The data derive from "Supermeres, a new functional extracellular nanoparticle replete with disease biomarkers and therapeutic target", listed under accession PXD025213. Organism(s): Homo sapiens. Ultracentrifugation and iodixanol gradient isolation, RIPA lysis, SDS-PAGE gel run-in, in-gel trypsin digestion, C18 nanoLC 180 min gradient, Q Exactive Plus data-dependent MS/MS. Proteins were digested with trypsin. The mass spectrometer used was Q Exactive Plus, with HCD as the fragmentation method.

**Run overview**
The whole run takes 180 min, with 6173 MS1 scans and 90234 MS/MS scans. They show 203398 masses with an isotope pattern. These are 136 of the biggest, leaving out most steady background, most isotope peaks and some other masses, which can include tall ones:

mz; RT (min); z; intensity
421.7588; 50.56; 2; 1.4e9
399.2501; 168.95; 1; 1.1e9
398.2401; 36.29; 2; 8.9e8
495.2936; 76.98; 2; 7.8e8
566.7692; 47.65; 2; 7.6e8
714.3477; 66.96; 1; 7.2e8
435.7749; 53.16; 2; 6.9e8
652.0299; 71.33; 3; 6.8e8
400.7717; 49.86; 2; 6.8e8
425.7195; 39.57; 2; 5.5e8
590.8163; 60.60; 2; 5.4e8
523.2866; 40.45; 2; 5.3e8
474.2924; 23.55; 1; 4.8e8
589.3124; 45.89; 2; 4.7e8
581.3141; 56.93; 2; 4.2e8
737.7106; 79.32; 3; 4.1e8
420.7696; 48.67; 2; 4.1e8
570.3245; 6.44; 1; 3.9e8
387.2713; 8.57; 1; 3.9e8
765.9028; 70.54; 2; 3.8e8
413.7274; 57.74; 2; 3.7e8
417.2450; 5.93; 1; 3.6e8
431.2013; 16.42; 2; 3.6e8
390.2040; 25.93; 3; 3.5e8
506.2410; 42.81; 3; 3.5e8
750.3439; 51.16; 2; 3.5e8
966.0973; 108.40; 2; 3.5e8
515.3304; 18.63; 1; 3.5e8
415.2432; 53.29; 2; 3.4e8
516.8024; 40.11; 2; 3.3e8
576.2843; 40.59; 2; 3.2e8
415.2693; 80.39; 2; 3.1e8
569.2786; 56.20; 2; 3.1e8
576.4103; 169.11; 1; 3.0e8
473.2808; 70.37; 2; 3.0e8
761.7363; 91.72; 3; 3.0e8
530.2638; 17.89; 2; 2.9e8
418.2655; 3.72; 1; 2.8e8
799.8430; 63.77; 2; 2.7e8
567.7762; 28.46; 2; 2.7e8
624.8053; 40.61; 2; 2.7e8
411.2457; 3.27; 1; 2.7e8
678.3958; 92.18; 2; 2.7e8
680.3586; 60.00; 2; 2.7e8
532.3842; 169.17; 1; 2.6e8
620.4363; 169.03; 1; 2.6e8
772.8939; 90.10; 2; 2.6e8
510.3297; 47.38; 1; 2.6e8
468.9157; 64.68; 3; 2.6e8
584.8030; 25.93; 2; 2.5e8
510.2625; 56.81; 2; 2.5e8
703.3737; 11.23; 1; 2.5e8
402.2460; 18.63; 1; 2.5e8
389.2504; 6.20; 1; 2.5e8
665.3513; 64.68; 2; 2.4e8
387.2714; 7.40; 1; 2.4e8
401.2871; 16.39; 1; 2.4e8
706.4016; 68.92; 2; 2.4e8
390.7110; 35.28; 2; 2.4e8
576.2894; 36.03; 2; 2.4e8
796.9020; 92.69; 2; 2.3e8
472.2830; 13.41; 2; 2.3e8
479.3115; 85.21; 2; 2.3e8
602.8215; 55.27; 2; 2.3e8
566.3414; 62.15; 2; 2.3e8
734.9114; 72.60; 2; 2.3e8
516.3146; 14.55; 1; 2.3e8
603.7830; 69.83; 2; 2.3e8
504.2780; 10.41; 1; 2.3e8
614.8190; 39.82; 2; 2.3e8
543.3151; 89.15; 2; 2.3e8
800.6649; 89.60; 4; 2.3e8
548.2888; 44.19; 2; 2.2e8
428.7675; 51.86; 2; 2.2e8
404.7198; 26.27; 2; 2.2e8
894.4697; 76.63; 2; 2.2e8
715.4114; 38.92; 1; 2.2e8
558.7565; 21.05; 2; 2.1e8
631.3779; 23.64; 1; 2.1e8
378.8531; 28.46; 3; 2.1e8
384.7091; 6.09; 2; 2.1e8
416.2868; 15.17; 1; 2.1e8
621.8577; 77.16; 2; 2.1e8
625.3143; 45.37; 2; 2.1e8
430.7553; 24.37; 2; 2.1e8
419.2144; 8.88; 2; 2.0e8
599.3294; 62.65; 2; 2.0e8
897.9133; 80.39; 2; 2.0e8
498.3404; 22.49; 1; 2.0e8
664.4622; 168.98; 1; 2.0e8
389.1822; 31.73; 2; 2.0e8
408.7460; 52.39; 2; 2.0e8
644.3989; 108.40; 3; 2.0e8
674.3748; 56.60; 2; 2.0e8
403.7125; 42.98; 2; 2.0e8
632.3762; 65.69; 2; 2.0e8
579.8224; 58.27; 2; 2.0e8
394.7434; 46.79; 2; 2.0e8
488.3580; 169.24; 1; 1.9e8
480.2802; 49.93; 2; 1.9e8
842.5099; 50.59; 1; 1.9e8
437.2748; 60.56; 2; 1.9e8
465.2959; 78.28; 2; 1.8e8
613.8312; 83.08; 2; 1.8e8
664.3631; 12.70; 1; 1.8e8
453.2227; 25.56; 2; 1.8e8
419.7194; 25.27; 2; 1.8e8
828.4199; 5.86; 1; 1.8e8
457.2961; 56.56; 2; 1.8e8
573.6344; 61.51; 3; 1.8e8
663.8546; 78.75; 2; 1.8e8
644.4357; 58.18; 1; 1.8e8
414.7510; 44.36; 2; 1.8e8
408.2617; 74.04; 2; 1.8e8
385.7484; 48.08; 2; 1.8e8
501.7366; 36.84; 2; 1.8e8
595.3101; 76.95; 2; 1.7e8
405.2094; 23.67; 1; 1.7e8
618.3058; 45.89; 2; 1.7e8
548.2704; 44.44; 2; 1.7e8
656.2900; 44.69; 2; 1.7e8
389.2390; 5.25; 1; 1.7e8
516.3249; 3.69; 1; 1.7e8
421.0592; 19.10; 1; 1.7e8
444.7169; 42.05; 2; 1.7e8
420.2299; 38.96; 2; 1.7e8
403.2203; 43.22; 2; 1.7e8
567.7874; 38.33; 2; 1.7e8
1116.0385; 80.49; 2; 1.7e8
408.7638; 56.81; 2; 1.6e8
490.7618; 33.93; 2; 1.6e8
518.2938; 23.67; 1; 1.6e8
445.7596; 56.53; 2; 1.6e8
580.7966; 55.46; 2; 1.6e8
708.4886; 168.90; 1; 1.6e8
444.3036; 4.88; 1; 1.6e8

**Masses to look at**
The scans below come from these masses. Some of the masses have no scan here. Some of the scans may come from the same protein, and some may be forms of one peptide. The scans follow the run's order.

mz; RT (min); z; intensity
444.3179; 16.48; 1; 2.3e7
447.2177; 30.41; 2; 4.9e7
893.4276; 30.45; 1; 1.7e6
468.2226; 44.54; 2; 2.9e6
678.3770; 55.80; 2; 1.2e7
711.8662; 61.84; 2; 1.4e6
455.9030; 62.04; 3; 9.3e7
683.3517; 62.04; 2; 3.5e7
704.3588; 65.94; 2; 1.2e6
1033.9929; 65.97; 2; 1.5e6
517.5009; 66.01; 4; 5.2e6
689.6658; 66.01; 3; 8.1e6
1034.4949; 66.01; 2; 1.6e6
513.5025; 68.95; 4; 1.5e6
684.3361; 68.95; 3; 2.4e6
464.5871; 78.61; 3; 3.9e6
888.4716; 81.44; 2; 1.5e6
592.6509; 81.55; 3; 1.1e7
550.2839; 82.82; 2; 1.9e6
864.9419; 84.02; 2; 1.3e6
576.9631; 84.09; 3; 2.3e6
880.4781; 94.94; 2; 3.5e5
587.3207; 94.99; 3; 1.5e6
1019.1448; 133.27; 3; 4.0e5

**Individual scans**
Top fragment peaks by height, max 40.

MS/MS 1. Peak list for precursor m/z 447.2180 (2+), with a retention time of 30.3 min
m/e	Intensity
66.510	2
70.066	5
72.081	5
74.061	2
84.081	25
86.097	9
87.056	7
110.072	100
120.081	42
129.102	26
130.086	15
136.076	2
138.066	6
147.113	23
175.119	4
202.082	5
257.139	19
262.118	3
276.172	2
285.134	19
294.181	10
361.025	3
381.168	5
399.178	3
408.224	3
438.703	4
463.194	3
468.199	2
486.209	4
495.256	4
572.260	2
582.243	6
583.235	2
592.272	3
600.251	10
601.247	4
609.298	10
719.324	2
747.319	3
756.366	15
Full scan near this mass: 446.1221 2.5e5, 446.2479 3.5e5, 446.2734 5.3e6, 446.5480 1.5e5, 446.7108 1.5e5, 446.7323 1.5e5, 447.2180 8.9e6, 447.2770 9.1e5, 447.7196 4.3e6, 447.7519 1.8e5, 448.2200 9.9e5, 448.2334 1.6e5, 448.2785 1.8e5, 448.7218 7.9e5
Peptide: HFNSNFK (confidence 0.99)
Source protein: Diamine oxidase [copper-containing] (AOC1, P19801)
Interpreted peaks:
mz,ion
110.072,immonium H
120.081,immonium F
129.102,y1-H2O+
84.081,immonium K-NH3
147.113,y1+
285.134,b2+
257.139,a2+
756.366,y6+
130.086,y1-NH3+
609.298,y5+
294.181,y2+
600.251,b5+
87.056,immonium N
582.243,b5-H2O+
202.082,NS internal
381.168,b3-H2O+
495.256,y4+
486.209,b4+
438.703,prec-NH3++
747.319,b6+
399.178,b3+
463.194,FNSN internal
262.118,FN internal
408.224,y3+
592.272,y5-NH3+
572.260,a5+
468.199,b4-H2O+
276.172,y2-H2O+
719.324,a6+

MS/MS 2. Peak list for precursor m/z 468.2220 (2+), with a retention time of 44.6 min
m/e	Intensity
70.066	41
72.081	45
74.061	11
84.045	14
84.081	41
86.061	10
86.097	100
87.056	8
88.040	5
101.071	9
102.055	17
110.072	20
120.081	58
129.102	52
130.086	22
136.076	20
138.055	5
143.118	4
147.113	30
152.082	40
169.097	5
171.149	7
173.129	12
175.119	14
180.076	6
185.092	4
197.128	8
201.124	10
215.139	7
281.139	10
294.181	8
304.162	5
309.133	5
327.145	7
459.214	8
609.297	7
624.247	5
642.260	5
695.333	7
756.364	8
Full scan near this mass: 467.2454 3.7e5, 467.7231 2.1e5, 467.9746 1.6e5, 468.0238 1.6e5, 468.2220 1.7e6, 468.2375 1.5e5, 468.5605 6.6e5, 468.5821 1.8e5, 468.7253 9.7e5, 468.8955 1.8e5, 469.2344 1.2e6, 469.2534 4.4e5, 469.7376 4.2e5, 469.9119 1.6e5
Compared with scan 1, this peptide measures about 42.01 Da heavier. Recurring here: scan 1's y1+, y2+, y5+ and y6+. Moved by the same mass: scan 1's b2+ to 327.145, b5+ to 642.260.
Peptide: [Acetyl]-HFNSNFK (confidence 0.90)
Source protein: Diamine oxidase [copper-containing] (AOC1, P19801)
Interpreted peaks:
mz,ion
120.081,immonium F
129.102,y1-H2O+
84.081,immonium K-NH3
152.082,a1+
147.113,y1+
130.086,y1-NH3+
110.072,immonium H
294.181,y2+
87.056,immonium N
756.364,y6+
459.214,prec-H2O++
327.145,b2+
609.297,y5+
180.076,b1+
309.133,b2-H2O+
642.260,b5+
624.247,b5-H2O+

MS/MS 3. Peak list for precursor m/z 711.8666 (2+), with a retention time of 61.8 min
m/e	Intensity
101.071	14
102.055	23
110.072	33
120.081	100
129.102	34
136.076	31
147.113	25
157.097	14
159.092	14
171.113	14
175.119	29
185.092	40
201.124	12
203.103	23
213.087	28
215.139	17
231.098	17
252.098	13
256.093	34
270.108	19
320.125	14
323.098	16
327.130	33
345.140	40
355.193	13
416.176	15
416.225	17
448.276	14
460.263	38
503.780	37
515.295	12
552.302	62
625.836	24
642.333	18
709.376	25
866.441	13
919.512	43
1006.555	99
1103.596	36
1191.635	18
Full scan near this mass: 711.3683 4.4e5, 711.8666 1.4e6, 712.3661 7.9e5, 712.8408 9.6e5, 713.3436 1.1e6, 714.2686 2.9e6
Peptide: GDFPSPIH[Carbamidomethyl]VSGPR (confidence 0.90)
Source protein: Diamine oxidase [copper-containing] (AOC1, P19801)
Interpreted peaks:
mz,ion
120.081,immonium F
1006.555,y9+
552.302,y10++
919.512,y8+
185.092,PS internal
460.263,y8++
503.780,y9++
1103.596,y10+
110.072,immonium H
175.119,y1+
709.376,y6+
625.836,y11++
416.225,y4+
320.125,b3+
157.097,PS-CO internal
355.193,y6++
515.295,y5+

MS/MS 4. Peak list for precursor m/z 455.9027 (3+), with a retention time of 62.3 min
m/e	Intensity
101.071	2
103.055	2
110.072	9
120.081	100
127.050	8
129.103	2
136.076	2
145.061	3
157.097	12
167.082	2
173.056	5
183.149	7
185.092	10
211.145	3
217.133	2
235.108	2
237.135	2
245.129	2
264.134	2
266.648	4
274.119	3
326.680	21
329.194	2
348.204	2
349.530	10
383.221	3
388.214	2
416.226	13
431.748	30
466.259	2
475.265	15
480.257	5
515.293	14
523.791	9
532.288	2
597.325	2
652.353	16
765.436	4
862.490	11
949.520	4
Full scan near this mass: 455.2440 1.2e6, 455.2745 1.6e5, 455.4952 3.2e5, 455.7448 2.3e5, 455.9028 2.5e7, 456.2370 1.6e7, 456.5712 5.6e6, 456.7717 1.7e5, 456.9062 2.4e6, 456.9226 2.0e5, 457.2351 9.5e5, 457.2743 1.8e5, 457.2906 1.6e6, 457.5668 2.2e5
Compared with scan 3, this peptide measures about 57.03 Da lighter. Shared peaks include that scan's y4+ and y5+. Shifted by that mass, divided by the ion's charge: scan 3's y6+ to 652.353, y6++ to 326.680, y8+ to 862.490, y8++ to 431.748, y9+ to 949.520.
Peptide: GDFPSPIHVSGPR (confidence 0.99)
Source protein: Diamine oxidase [copper-containing] (AOC1, P19801)
Interpreted peaks:
mz,ion
120.081,immonium F
431.748,y8++
326.680,y6++
652.353,y6+
475.265,y9++
515.293,y5+
416.226,y4+
157.097,PS-CO internal
862.490,y8+
185.092,PS internal
349.530,y10+++
523.791,y10++
110.072,immonium H
183.149,PI-CO internal
173.056,b2+
949.520,y9+
765.436,y7+
211.145,PI internal
145.061,a2+
383.221,y7++
217.133,FP-CO internal
167.082,PS-H2O internal
597.325,y11++
532.288,PSPIH internal
329.194,y3+
466.259,y9-H2O++
348.204,PIH internal
245.129,FP internal
237.135,HV internal

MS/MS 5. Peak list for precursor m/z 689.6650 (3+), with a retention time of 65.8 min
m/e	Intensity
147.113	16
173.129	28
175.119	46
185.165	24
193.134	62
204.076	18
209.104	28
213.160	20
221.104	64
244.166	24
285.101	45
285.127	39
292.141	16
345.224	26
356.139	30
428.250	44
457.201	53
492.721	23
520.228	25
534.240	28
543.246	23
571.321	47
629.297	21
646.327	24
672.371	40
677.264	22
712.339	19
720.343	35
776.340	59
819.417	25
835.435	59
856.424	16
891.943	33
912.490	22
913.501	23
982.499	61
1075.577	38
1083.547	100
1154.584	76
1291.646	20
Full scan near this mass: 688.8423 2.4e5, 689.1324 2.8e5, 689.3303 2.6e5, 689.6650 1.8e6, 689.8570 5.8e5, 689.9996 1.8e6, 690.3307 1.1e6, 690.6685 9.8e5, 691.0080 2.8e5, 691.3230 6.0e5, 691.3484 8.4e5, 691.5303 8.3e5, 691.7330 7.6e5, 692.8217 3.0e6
Peptide: M[Oxidation]HATGYVHATFYTPEGLR (confidence 0.99)
Source protein: Diamine oxidase [copper-containing] (AOC1, P19801)
Interpreted peaks:
mz,ion
1083.547,y9+
1154.584,y10+
221.104,b2-CH4SO+
982.499,y8+
776.340,b7+
835.435,y7+
457.201,b8++
571.321,y5+
175.119,y1+
285.101,b2+
672.371,y6+
891.943,y16++
356.139,b3+
534.240,b10-H2O++
209.104,HA internal
345.224,y3+
646.327,y11++
543.246,b10++
492.721,b9++
677.264,b6+
1291.646,y11+
712.339,b7-CH4SO+
856.424,y15++
292.141,b3-CH4SO+

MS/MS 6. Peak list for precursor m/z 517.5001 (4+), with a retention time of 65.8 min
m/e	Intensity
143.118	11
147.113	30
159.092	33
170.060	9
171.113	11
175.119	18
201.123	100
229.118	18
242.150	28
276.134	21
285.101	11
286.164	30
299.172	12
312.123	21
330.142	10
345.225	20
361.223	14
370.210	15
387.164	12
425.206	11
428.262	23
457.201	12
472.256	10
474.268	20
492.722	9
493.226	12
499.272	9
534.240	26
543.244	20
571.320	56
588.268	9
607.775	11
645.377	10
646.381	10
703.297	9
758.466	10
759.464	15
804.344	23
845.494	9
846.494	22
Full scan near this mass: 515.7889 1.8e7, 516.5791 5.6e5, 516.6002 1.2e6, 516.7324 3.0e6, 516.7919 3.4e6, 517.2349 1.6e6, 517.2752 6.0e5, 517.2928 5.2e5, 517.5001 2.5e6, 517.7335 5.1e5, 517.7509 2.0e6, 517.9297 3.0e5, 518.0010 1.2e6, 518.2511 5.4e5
Same neutral mass as scan 5, in a different charge state and at about the same time. The peaks in common include that scan's b2+, b8++, b9++, b10++, y1+, y3+ and y5+.
Peptide: M[Oxidation]HATGYVHATFYTPEGLR (confidence 0.90)
Source protein: Diamine oxidase [copper-containing] (AOC1, P19801)
Interpreted peaks:
mz,ion
571.320,y5+
286.164,y5++
534.240,b10-H2O++
474.268,y4+
345.225,y3+
543.244,b10++
175.119,y1+
457.201,b8++
607.775,b11-H2O++
285.101,b2+
492.722,b9++

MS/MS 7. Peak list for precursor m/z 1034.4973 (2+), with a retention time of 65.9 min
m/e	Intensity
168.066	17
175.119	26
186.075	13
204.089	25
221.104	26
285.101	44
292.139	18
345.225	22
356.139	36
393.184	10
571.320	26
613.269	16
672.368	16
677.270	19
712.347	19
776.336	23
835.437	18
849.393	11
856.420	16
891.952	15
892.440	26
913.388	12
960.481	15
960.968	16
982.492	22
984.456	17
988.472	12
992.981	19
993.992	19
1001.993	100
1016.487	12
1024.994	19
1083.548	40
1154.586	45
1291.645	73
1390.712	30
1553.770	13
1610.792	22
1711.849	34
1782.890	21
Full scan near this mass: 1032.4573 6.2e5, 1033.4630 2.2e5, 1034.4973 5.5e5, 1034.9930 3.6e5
Peptide: M[Oxidation]HATGYVHATFYTPEGLR at M+1 (confidence 0.99)
Source protein: Diamine oxidase [copper-containing] (AOC1, P19801)
Interpreted peaks:
mz,ion
1001.993,prec-CH4SO++
1291.645,y11+
1154.586,y10+
285.101,b2+
1083.548,y9+
356.139,b3+
1711.849,y15+
1390.712,y12+
571.320,y5+
175.119,y1+
221.104,b2-CH4SO+
776.336,b7+
1610.792,y14+
345.225,y3+
982.492,y8+
1782.890,y16+
677.270,b6+
1024.994,prec-H2O++
835.437,y7+
292.139,b3-CH4SO+
672.368,y6+
856.420,y15++
613.269,b6-CH4SO+
960.481,y17++
891.952,y16++
1553.770,y13+
913.388,b8+

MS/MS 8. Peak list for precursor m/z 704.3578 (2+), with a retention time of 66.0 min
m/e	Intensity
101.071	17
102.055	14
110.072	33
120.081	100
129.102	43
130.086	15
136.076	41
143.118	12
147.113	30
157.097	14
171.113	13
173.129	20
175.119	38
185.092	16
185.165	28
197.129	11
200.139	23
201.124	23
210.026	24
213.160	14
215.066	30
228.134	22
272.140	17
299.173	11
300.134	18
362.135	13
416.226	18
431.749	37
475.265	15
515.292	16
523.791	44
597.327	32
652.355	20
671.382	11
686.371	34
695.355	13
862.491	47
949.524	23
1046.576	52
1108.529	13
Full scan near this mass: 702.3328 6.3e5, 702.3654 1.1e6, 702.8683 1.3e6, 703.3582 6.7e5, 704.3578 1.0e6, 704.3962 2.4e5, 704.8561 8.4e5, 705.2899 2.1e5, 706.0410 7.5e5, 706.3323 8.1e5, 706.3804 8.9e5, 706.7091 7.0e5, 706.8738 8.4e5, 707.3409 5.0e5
Compared with scan 3, this peptide measures about 15.02 Da lighter. Shared peaks include that scan's y1+, y4+ and y5+.
Peptide: [Acetyl]-GDFPSPIHVSGPR (confidence 0.80); or something else (confidence 0.20)
Source protein: Diamine oxidase [copper-containing] (AOC1, P19801), if the peptide is right
Interpreted peaks:
mz,ion
120.081,immonium F
1046.576,y10+
862.491,y8+
523.791,y10++
175.119,y1+
431.749,y8++
110.072,immonium H
597.327,y11++
215.066,b2+
949.524,y9+
652.355,y6+
416.226,y4+
185.092,PS internal
515.292,y5+
475.265,y9++
157.097,PS-CO internal
362.135,b3+
695.355,prec-H2O++

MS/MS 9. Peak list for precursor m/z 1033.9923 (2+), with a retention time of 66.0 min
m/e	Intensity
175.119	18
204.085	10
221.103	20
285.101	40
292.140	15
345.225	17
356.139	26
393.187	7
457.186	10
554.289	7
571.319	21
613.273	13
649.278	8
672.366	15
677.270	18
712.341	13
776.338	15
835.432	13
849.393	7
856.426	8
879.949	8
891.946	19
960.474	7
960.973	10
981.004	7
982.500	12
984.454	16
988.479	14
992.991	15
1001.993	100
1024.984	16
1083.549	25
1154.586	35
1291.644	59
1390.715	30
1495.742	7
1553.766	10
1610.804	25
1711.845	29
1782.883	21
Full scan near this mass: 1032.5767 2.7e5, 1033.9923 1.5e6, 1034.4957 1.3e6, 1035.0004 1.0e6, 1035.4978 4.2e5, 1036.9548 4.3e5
Same neutral mass as scan 6, in a different charge state and at about the same time. The peaks in common include that scan's b2+, y1+, y3+ and y5+.
Peptide: M[Oxidation]HATGYVHATFYTPEGLR (confidence 0.99)
Source protein: Diamine oxidase [copper-containing] (AOC1, P19801)
Interpreted peaks:
mz,ion
1001.993,prec-CH4SO++
1291.644,y11+
285.101,b2+
1154.586,y10+
1390.715,y12+
1711.845,y15+
356.139,b3+
1610.804,y14+
1083.549,y9+
571.319,y5+
1782.883,y16+
221.103,b2-CH4SO+
891.946,y16++
677.270,b6+
175.119,y1+
345.225,y3+
1024.984,prec-H2O++
672.366,y6+
776.338,b7+
292.140,b3-CH4SO+
712.341,b7-CH4SO+
613.273,b6-CH4SO+
835.432,y7+
982.500,y8+
960.973,y17++ isotope
1553.766,y13+
457.186,b4+
649.278,a6+
856.426,y15++
960.474,y17++
554.289,y5-NH3+
393.187,b4-CH4SO+

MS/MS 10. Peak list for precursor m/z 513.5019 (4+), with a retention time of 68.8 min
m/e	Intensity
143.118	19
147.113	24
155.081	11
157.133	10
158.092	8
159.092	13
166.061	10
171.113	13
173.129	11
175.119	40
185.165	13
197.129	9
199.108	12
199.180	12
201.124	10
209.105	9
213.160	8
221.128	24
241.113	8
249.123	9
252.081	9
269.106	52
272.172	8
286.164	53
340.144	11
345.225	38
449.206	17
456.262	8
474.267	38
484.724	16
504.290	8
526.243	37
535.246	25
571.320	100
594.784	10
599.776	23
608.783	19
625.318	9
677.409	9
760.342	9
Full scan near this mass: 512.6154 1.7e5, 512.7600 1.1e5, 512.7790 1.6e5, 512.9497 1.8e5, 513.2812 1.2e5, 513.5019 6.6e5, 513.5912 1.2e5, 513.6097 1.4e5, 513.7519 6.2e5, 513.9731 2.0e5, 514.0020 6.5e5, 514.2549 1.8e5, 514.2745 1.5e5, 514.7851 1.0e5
Relative to scan 9, this peptide measures about 15.99 Da lighter. Shared peaks include that scan's y1+, y3+ and y5+. Moved by the same mass: scan 9's b2+ to 269.106, b3+ to 340.144, b7+ to 760.342.
Peptide: MHATGYVHATFYTPEGLR (confidence 0.99)
Source protein: Diamine oxidase [copper-containing] (AOC1, P19801)
Interpreted peaks:
mz,ion
571.320,y5+
286.164,y5++
269.106,b2+
175.119,y1+
474.267,y4+
345.225,y3+
526.243,b10-H2O++
535.246,b10++
221.128,TF-CO internal
599.776,b11-H2O++
608.783,b11++
143.118,GL-CO internal
449.206,b8++
484.724,b9++
171.113,GL internal
199.108,TP internal
340.144,b3+
249.123,TF internal
209.105,HA internal
760.342,b7+
241.113,a2+
158.092,y1-NH3+
456.262,y4-H2O+

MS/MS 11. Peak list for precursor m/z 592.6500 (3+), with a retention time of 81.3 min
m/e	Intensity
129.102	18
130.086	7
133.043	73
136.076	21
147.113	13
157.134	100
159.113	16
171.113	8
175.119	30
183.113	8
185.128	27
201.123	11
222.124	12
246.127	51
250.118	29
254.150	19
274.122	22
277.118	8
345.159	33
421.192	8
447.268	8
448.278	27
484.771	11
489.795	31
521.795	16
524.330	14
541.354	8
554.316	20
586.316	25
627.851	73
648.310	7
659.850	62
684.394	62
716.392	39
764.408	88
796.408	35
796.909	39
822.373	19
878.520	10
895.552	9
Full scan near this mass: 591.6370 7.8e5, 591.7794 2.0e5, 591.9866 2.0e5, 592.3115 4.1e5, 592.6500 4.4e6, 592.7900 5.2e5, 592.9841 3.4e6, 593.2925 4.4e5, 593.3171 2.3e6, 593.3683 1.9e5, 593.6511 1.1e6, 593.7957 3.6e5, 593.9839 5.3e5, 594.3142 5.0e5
Peptide: ALC[Carbamidomethyl]LFEM[Oxidation]PTGVPLRR (confidence 0.99)
Source protein: Diamine oxidase [copper-containing] (AOC1, P19801)
Interpreted peaks:
mz,ion
157.134,a2+
764.408,y13-CH4SO++
627.851,y11-CH4SO++
133.043,immonium C(cam)
659.850,y11++
684.394,y12-CH4SO++
716.392,y12++
796.909,y13++ isotope
796.408,y13++
345.159,b3+
489.795,y9-CH4SO++
175.119,y1+
185.128,b2+
448.278,y8++
586.316,y10++
554.316,y10-CH4SO++
254.150,GVP internal
521.795,y9++
524.330,y4-NH3+
878.520,y8-NH3+
895.552,y8+
541.354,y4+
421.192,C[Carbamidomethyl]LF internal

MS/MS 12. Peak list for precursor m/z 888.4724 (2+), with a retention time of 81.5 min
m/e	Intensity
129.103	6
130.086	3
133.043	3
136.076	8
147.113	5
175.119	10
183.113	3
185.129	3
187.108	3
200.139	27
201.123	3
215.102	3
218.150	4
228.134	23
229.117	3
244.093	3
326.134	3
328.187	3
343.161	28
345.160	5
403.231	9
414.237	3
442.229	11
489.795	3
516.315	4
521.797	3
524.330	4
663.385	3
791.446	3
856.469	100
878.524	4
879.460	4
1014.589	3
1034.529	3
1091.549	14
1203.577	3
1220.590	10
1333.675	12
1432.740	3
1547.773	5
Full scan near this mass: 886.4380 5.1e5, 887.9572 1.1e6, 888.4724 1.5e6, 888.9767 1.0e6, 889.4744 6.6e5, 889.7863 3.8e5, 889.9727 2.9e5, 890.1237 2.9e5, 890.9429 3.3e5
The same neutral mass as scan 11, at another charge and at about the same time. The peaks in common include scan 11's b2+, b3+, y1+ and y9++.
Peptide: ALC[Carbamidomethyl]LFEM[Oxidation]PTGVPLRR (confidence 0.90)
Source protein: Diamine oxidase [copper-containing] (AOC1, P19801)
Interpreted peaks:
mz,ion
856.469,prec-CH4SO++
175.119,y1+
345.160,b3+
878.524,y8-NH3+
879.460,prec-H2O++
524.330,y4-NH3+
489.795,y9-CH4SO++
521.797,y9++
133.043,immonium C(cam)
185.129,b2+

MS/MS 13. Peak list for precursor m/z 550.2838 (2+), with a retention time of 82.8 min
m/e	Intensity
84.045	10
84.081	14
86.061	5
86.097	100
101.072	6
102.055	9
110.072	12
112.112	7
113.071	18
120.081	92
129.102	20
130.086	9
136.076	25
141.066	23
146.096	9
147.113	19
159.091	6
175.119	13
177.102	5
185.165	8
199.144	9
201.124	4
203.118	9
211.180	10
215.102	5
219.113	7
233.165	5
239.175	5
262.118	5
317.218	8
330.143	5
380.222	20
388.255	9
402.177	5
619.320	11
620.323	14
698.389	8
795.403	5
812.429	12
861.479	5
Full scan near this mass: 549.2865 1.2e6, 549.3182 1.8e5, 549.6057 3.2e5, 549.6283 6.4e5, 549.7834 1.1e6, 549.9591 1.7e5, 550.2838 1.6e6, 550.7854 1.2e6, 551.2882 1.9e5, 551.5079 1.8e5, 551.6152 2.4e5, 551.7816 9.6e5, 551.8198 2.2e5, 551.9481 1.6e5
Peptide: [Delta:H(2)C(2)]-GGFNFYAGLK (confidence 0.85); or something else (confidence 0.15)
Source protein: Diamine oxidase [copper-containing] (AOC1, P19801)
Interpreted peaks:
mz,ion
86.097,immonium L/I
120.081,immonium F
136.076,immonium Y
141.066,b2+
129.102,y1-H2O+
147.113,y1+
113.071,a2+
84.081,immonium K-NH3
812.429,y7+
84.045,b1+
130.086,y1-NH3+
388.255,y4+
698.389,y6+
317.218,y3+
402.177,b4+
795.403,y7-NH3+
262.118,FN internal

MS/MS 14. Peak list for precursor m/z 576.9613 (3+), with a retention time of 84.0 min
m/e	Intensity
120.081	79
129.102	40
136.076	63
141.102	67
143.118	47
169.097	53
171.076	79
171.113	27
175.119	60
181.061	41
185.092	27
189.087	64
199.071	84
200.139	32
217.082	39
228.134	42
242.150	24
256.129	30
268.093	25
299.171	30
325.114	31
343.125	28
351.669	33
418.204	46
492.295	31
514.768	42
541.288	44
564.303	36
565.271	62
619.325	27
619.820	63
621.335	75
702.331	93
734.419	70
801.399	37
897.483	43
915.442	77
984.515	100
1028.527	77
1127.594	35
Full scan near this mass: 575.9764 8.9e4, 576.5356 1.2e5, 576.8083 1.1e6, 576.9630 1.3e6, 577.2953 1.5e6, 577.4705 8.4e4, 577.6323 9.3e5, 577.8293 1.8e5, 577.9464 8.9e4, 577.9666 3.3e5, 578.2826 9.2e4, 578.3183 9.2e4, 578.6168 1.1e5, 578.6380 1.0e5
Peptide: [Acetyl]-SSSGLQVLNVHFGGER (confidence 0.85); or something else (confidence 0.15)
Source protein: Diamine oxidase [copper-containing] (AOC1, P19801)
Interpreted peaks:
mz,ion
702.331,y6+
199.071,b2-H2O+
120.081,immonium F
1028.527,y9+
915.442,y8+
189.087,a2+
619.820,y11-NH3++
565.271,y5+
175.119,y1+
143.118,GL-CO internal
418.204,y4+
514.768,y9++
228.134,QV internal
217.082,b2+
801.399,y7+
564.303,y10++
1127.594,y10+
351.669,y6++
200.139,QV-CO internal
299.171,GLQ internal
343.125,b4-H2O+
619.325,y11-H2O++
171.113,GL internal
242.150,LQ internal

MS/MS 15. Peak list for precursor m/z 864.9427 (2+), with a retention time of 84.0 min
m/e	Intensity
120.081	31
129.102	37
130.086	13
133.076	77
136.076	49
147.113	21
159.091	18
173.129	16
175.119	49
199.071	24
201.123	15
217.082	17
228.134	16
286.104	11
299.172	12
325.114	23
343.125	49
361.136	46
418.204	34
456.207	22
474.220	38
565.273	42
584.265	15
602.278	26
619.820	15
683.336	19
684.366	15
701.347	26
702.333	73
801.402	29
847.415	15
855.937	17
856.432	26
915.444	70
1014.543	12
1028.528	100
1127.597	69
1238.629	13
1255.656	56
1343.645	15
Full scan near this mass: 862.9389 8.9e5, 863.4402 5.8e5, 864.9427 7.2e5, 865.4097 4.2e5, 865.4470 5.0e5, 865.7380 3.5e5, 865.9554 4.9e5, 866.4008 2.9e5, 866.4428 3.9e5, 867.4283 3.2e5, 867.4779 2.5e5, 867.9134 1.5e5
Same neutral mass as scan 14, in a different charge state and at about the same time. Shared peaks include scan 14's y1+, y4+, y5+, y6+, y7+, y8+, y9+ and y10+.
Peptide: [Acetyl]-SSSGLQVLNVHFGGER (confidence 0.90)
Source protein: Diamine oxidase [copper-containing] (AOC1, P19801)
Interpreted peaks:
mz,ion
1028.528,y9+
702.333,y6+
915.444,y8+
1127.597,y10+
1255.656,y11+
175.119,y1+
343.125,b4-H2O+
361.136,b4+
565.273,y5+
474.220,b5+
418.204,y4+
120.081,immonium F
801.402,y7+
856.432,prec-NH3++
701.347,b7+
602.278,b6+
199.071,b2-H2O+
456.207,b5-H2O+
683.336,b7-H2O+
217.082,b2+
855.937,prec-H2O++
228.134,QV internal
584.265,b6-H2O+
619.820,y11-NH3++
1238.629,y11-NH3+
299.172,GLQ internal
286.104,b3-H2O+

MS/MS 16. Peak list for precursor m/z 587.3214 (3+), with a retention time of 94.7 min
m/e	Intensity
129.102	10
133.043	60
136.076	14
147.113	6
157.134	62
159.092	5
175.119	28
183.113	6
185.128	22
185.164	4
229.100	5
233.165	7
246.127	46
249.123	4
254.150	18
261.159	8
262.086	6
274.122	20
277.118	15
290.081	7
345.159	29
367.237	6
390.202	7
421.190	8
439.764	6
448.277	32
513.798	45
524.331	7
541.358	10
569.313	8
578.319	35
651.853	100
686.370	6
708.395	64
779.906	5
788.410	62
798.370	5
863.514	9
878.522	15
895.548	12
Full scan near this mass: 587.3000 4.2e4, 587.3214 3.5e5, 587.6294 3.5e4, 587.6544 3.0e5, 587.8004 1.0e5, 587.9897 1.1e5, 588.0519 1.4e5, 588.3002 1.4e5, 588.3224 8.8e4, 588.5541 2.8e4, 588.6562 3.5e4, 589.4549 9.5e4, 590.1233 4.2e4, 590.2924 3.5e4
Compared with scan 11, the neutral mass is about 15.99 Da lighter. Shared peaks include that scan's b2+, b3+, y1+, y4+, y8+ and y8++. Shifted by that mass, divided by the ion's charge: scan 11's y9++ to 513.798, y10++ to 578.319, y11++ to 651.853, y12++ to 708.395, y13++ to 788.410.
Peptide: ALC[Carbamidomethyl]LFEMPTGVPLRR (confidence 0.99)
Source protein: Diamine oxidase [copper-containing] (AOC1, P19801)
Interpreted peaks:
mz,ion
651.853,y11++
708.395,y12++
788.410,y13++
157.134,a2+
133.043,immonium C(cam)
246.127,LC[Carbamidomethyl]-CO internal
513.798,y9++
578.319,y10++
448.277,y8++
345.159,b3+
175.119,y1+
185.128,b2+
274.122,LC[Carbamidomethyl] internal
254.150,GVP internal
277.118,FE internal
878.522,y8-NH3+
895.548,y8+
541.358,y4+
261.159,LF internal
421.190,C[Carbamidomethyl]LF internal
569.313,y10-H2O++
524.331,y4-NH3+
233.165,LF-CO internal
390.202,LFE internal
439.764,y8-NH3++
367.237,GVPL internal
229.100,MP internal
249.123,FE-CO internal

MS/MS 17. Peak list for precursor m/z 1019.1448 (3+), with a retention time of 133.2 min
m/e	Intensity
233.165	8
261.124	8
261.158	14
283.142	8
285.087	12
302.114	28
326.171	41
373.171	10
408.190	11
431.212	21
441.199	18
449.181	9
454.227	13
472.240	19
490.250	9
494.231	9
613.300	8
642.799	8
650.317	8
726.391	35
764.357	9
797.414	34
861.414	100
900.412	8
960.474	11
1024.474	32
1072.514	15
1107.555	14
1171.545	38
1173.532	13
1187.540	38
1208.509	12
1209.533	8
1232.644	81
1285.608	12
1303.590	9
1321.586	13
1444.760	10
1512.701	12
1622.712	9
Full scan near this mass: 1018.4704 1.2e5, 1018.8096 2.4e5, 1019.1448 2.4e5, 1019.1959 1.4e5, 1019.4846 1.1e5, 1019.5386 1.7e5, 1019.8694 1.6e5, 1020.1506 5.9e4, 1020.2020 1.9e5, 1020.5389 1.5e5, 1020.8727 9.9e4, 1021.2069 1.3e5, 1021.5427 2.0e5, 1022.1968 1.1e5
Peptide: TTSTVYNYDYIWDFIFYPNGVM[Oxidation]EAK at M+2 (confidence 0.90)
Source protein: Diamine oxidase [copper-containing] (AOC1, P19801)
Interpreted peaks:
mz,ion
861.414,y8+
1171.545,y10+
797.414,y8-CH4SO+
1024.474,y9+
431.212,y8++
472.240,b5-H2O+
1321.586,b11+
1208.509,b10+
408.190,FYP internal
960.474,y9-CH4SO+
373.171,b4-H2O+
1303.590,b11-H2O+
490.250,b5+
764.357,y7+
1622.712,b13+
449.181,WDF internal
494.231,y4+
650.317,y6+

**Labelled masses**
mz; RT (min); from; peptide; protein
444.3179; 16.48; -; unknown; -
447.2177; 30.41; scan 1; HFNSNFK; AOC1
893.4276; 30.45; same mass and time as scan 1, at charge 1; HFNSNFK; AOC1
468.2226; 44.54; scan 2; [Acetyl]-HFNSNFK; AOC1
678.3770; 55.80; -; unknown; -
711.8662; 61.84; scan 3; GDFPSPIH[Carbamidomethyl]VSGPR; AOC1
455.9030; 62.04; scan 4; GDFPSPIHVSGPR; AOC1
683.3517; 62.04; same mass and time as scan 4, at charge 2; GDFPSPIHVSGPR; AOC1
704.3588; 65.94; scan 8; [Acetyl]-GDFPSPIHVSGPR (uncertain); AOC1, if the peptide is right
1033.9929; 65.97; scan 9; M[Oxidation]HATGYVHATFYTPEGLR; AOC1
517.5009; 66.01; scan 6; M[Oxidation]HATGYVHATFYTPEGLR; AOC1
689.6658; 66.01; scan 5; M[Oxidation]HATGYVHATFYTPEGLR; AOC1
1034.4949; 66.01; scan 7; M[Oxidation]HATGYVHATFYTPEGLR at M+1; AOC1
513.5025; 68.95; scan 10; MHATGYVHATFYTPEGLR; AOC1
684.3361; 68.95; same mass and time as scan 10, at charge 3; MHATGYVHATFYTPEGLR; AOC1
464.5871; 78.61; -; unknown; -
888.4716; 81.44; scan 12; ALC[Carbamidomethyl]LFEM[Oxidation]PTGVPLRR; AOC1
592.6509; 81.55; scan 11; ALC[Carbamidomethyl]LFEM[Oxidation]PTGVPLRR; AOC1
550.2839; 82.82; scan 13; [Delta:H(2)C(2)]-GGFNFYAGLK; AOC1
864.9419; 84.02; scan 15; [Acetyl]-SSSGLQVLNVHFGGER; AOC1
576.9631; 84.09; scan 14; [Acetyl]-SSSGLQVLNVHFGGER; AOC1
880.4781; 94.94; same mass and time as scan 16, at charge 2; ALC[Carbamidomethyl]LFEMPTGVPLRR; AOC1
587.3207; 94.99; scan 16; ALC[Carbamidomethyl]LFEMPTGVPLRR; AOC1
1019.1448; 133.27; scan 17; TTSTVYNYDYIWDFIFYPNGVM[Oxidation]EAK at M+2; AOC1

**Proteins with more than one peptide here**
- Scans 1, 2, 3, 4, 5, 6, 7, 9, 10, 11, 12, 13, 14, 15, 16 and 17: 7 peptides of Diamine oxidase [copper-containing] (AOC1, P19801). These scans cover residues 289-301, 330-345, 415-446 and 454-496 of its 751 residues. Scan 8 may belong here too.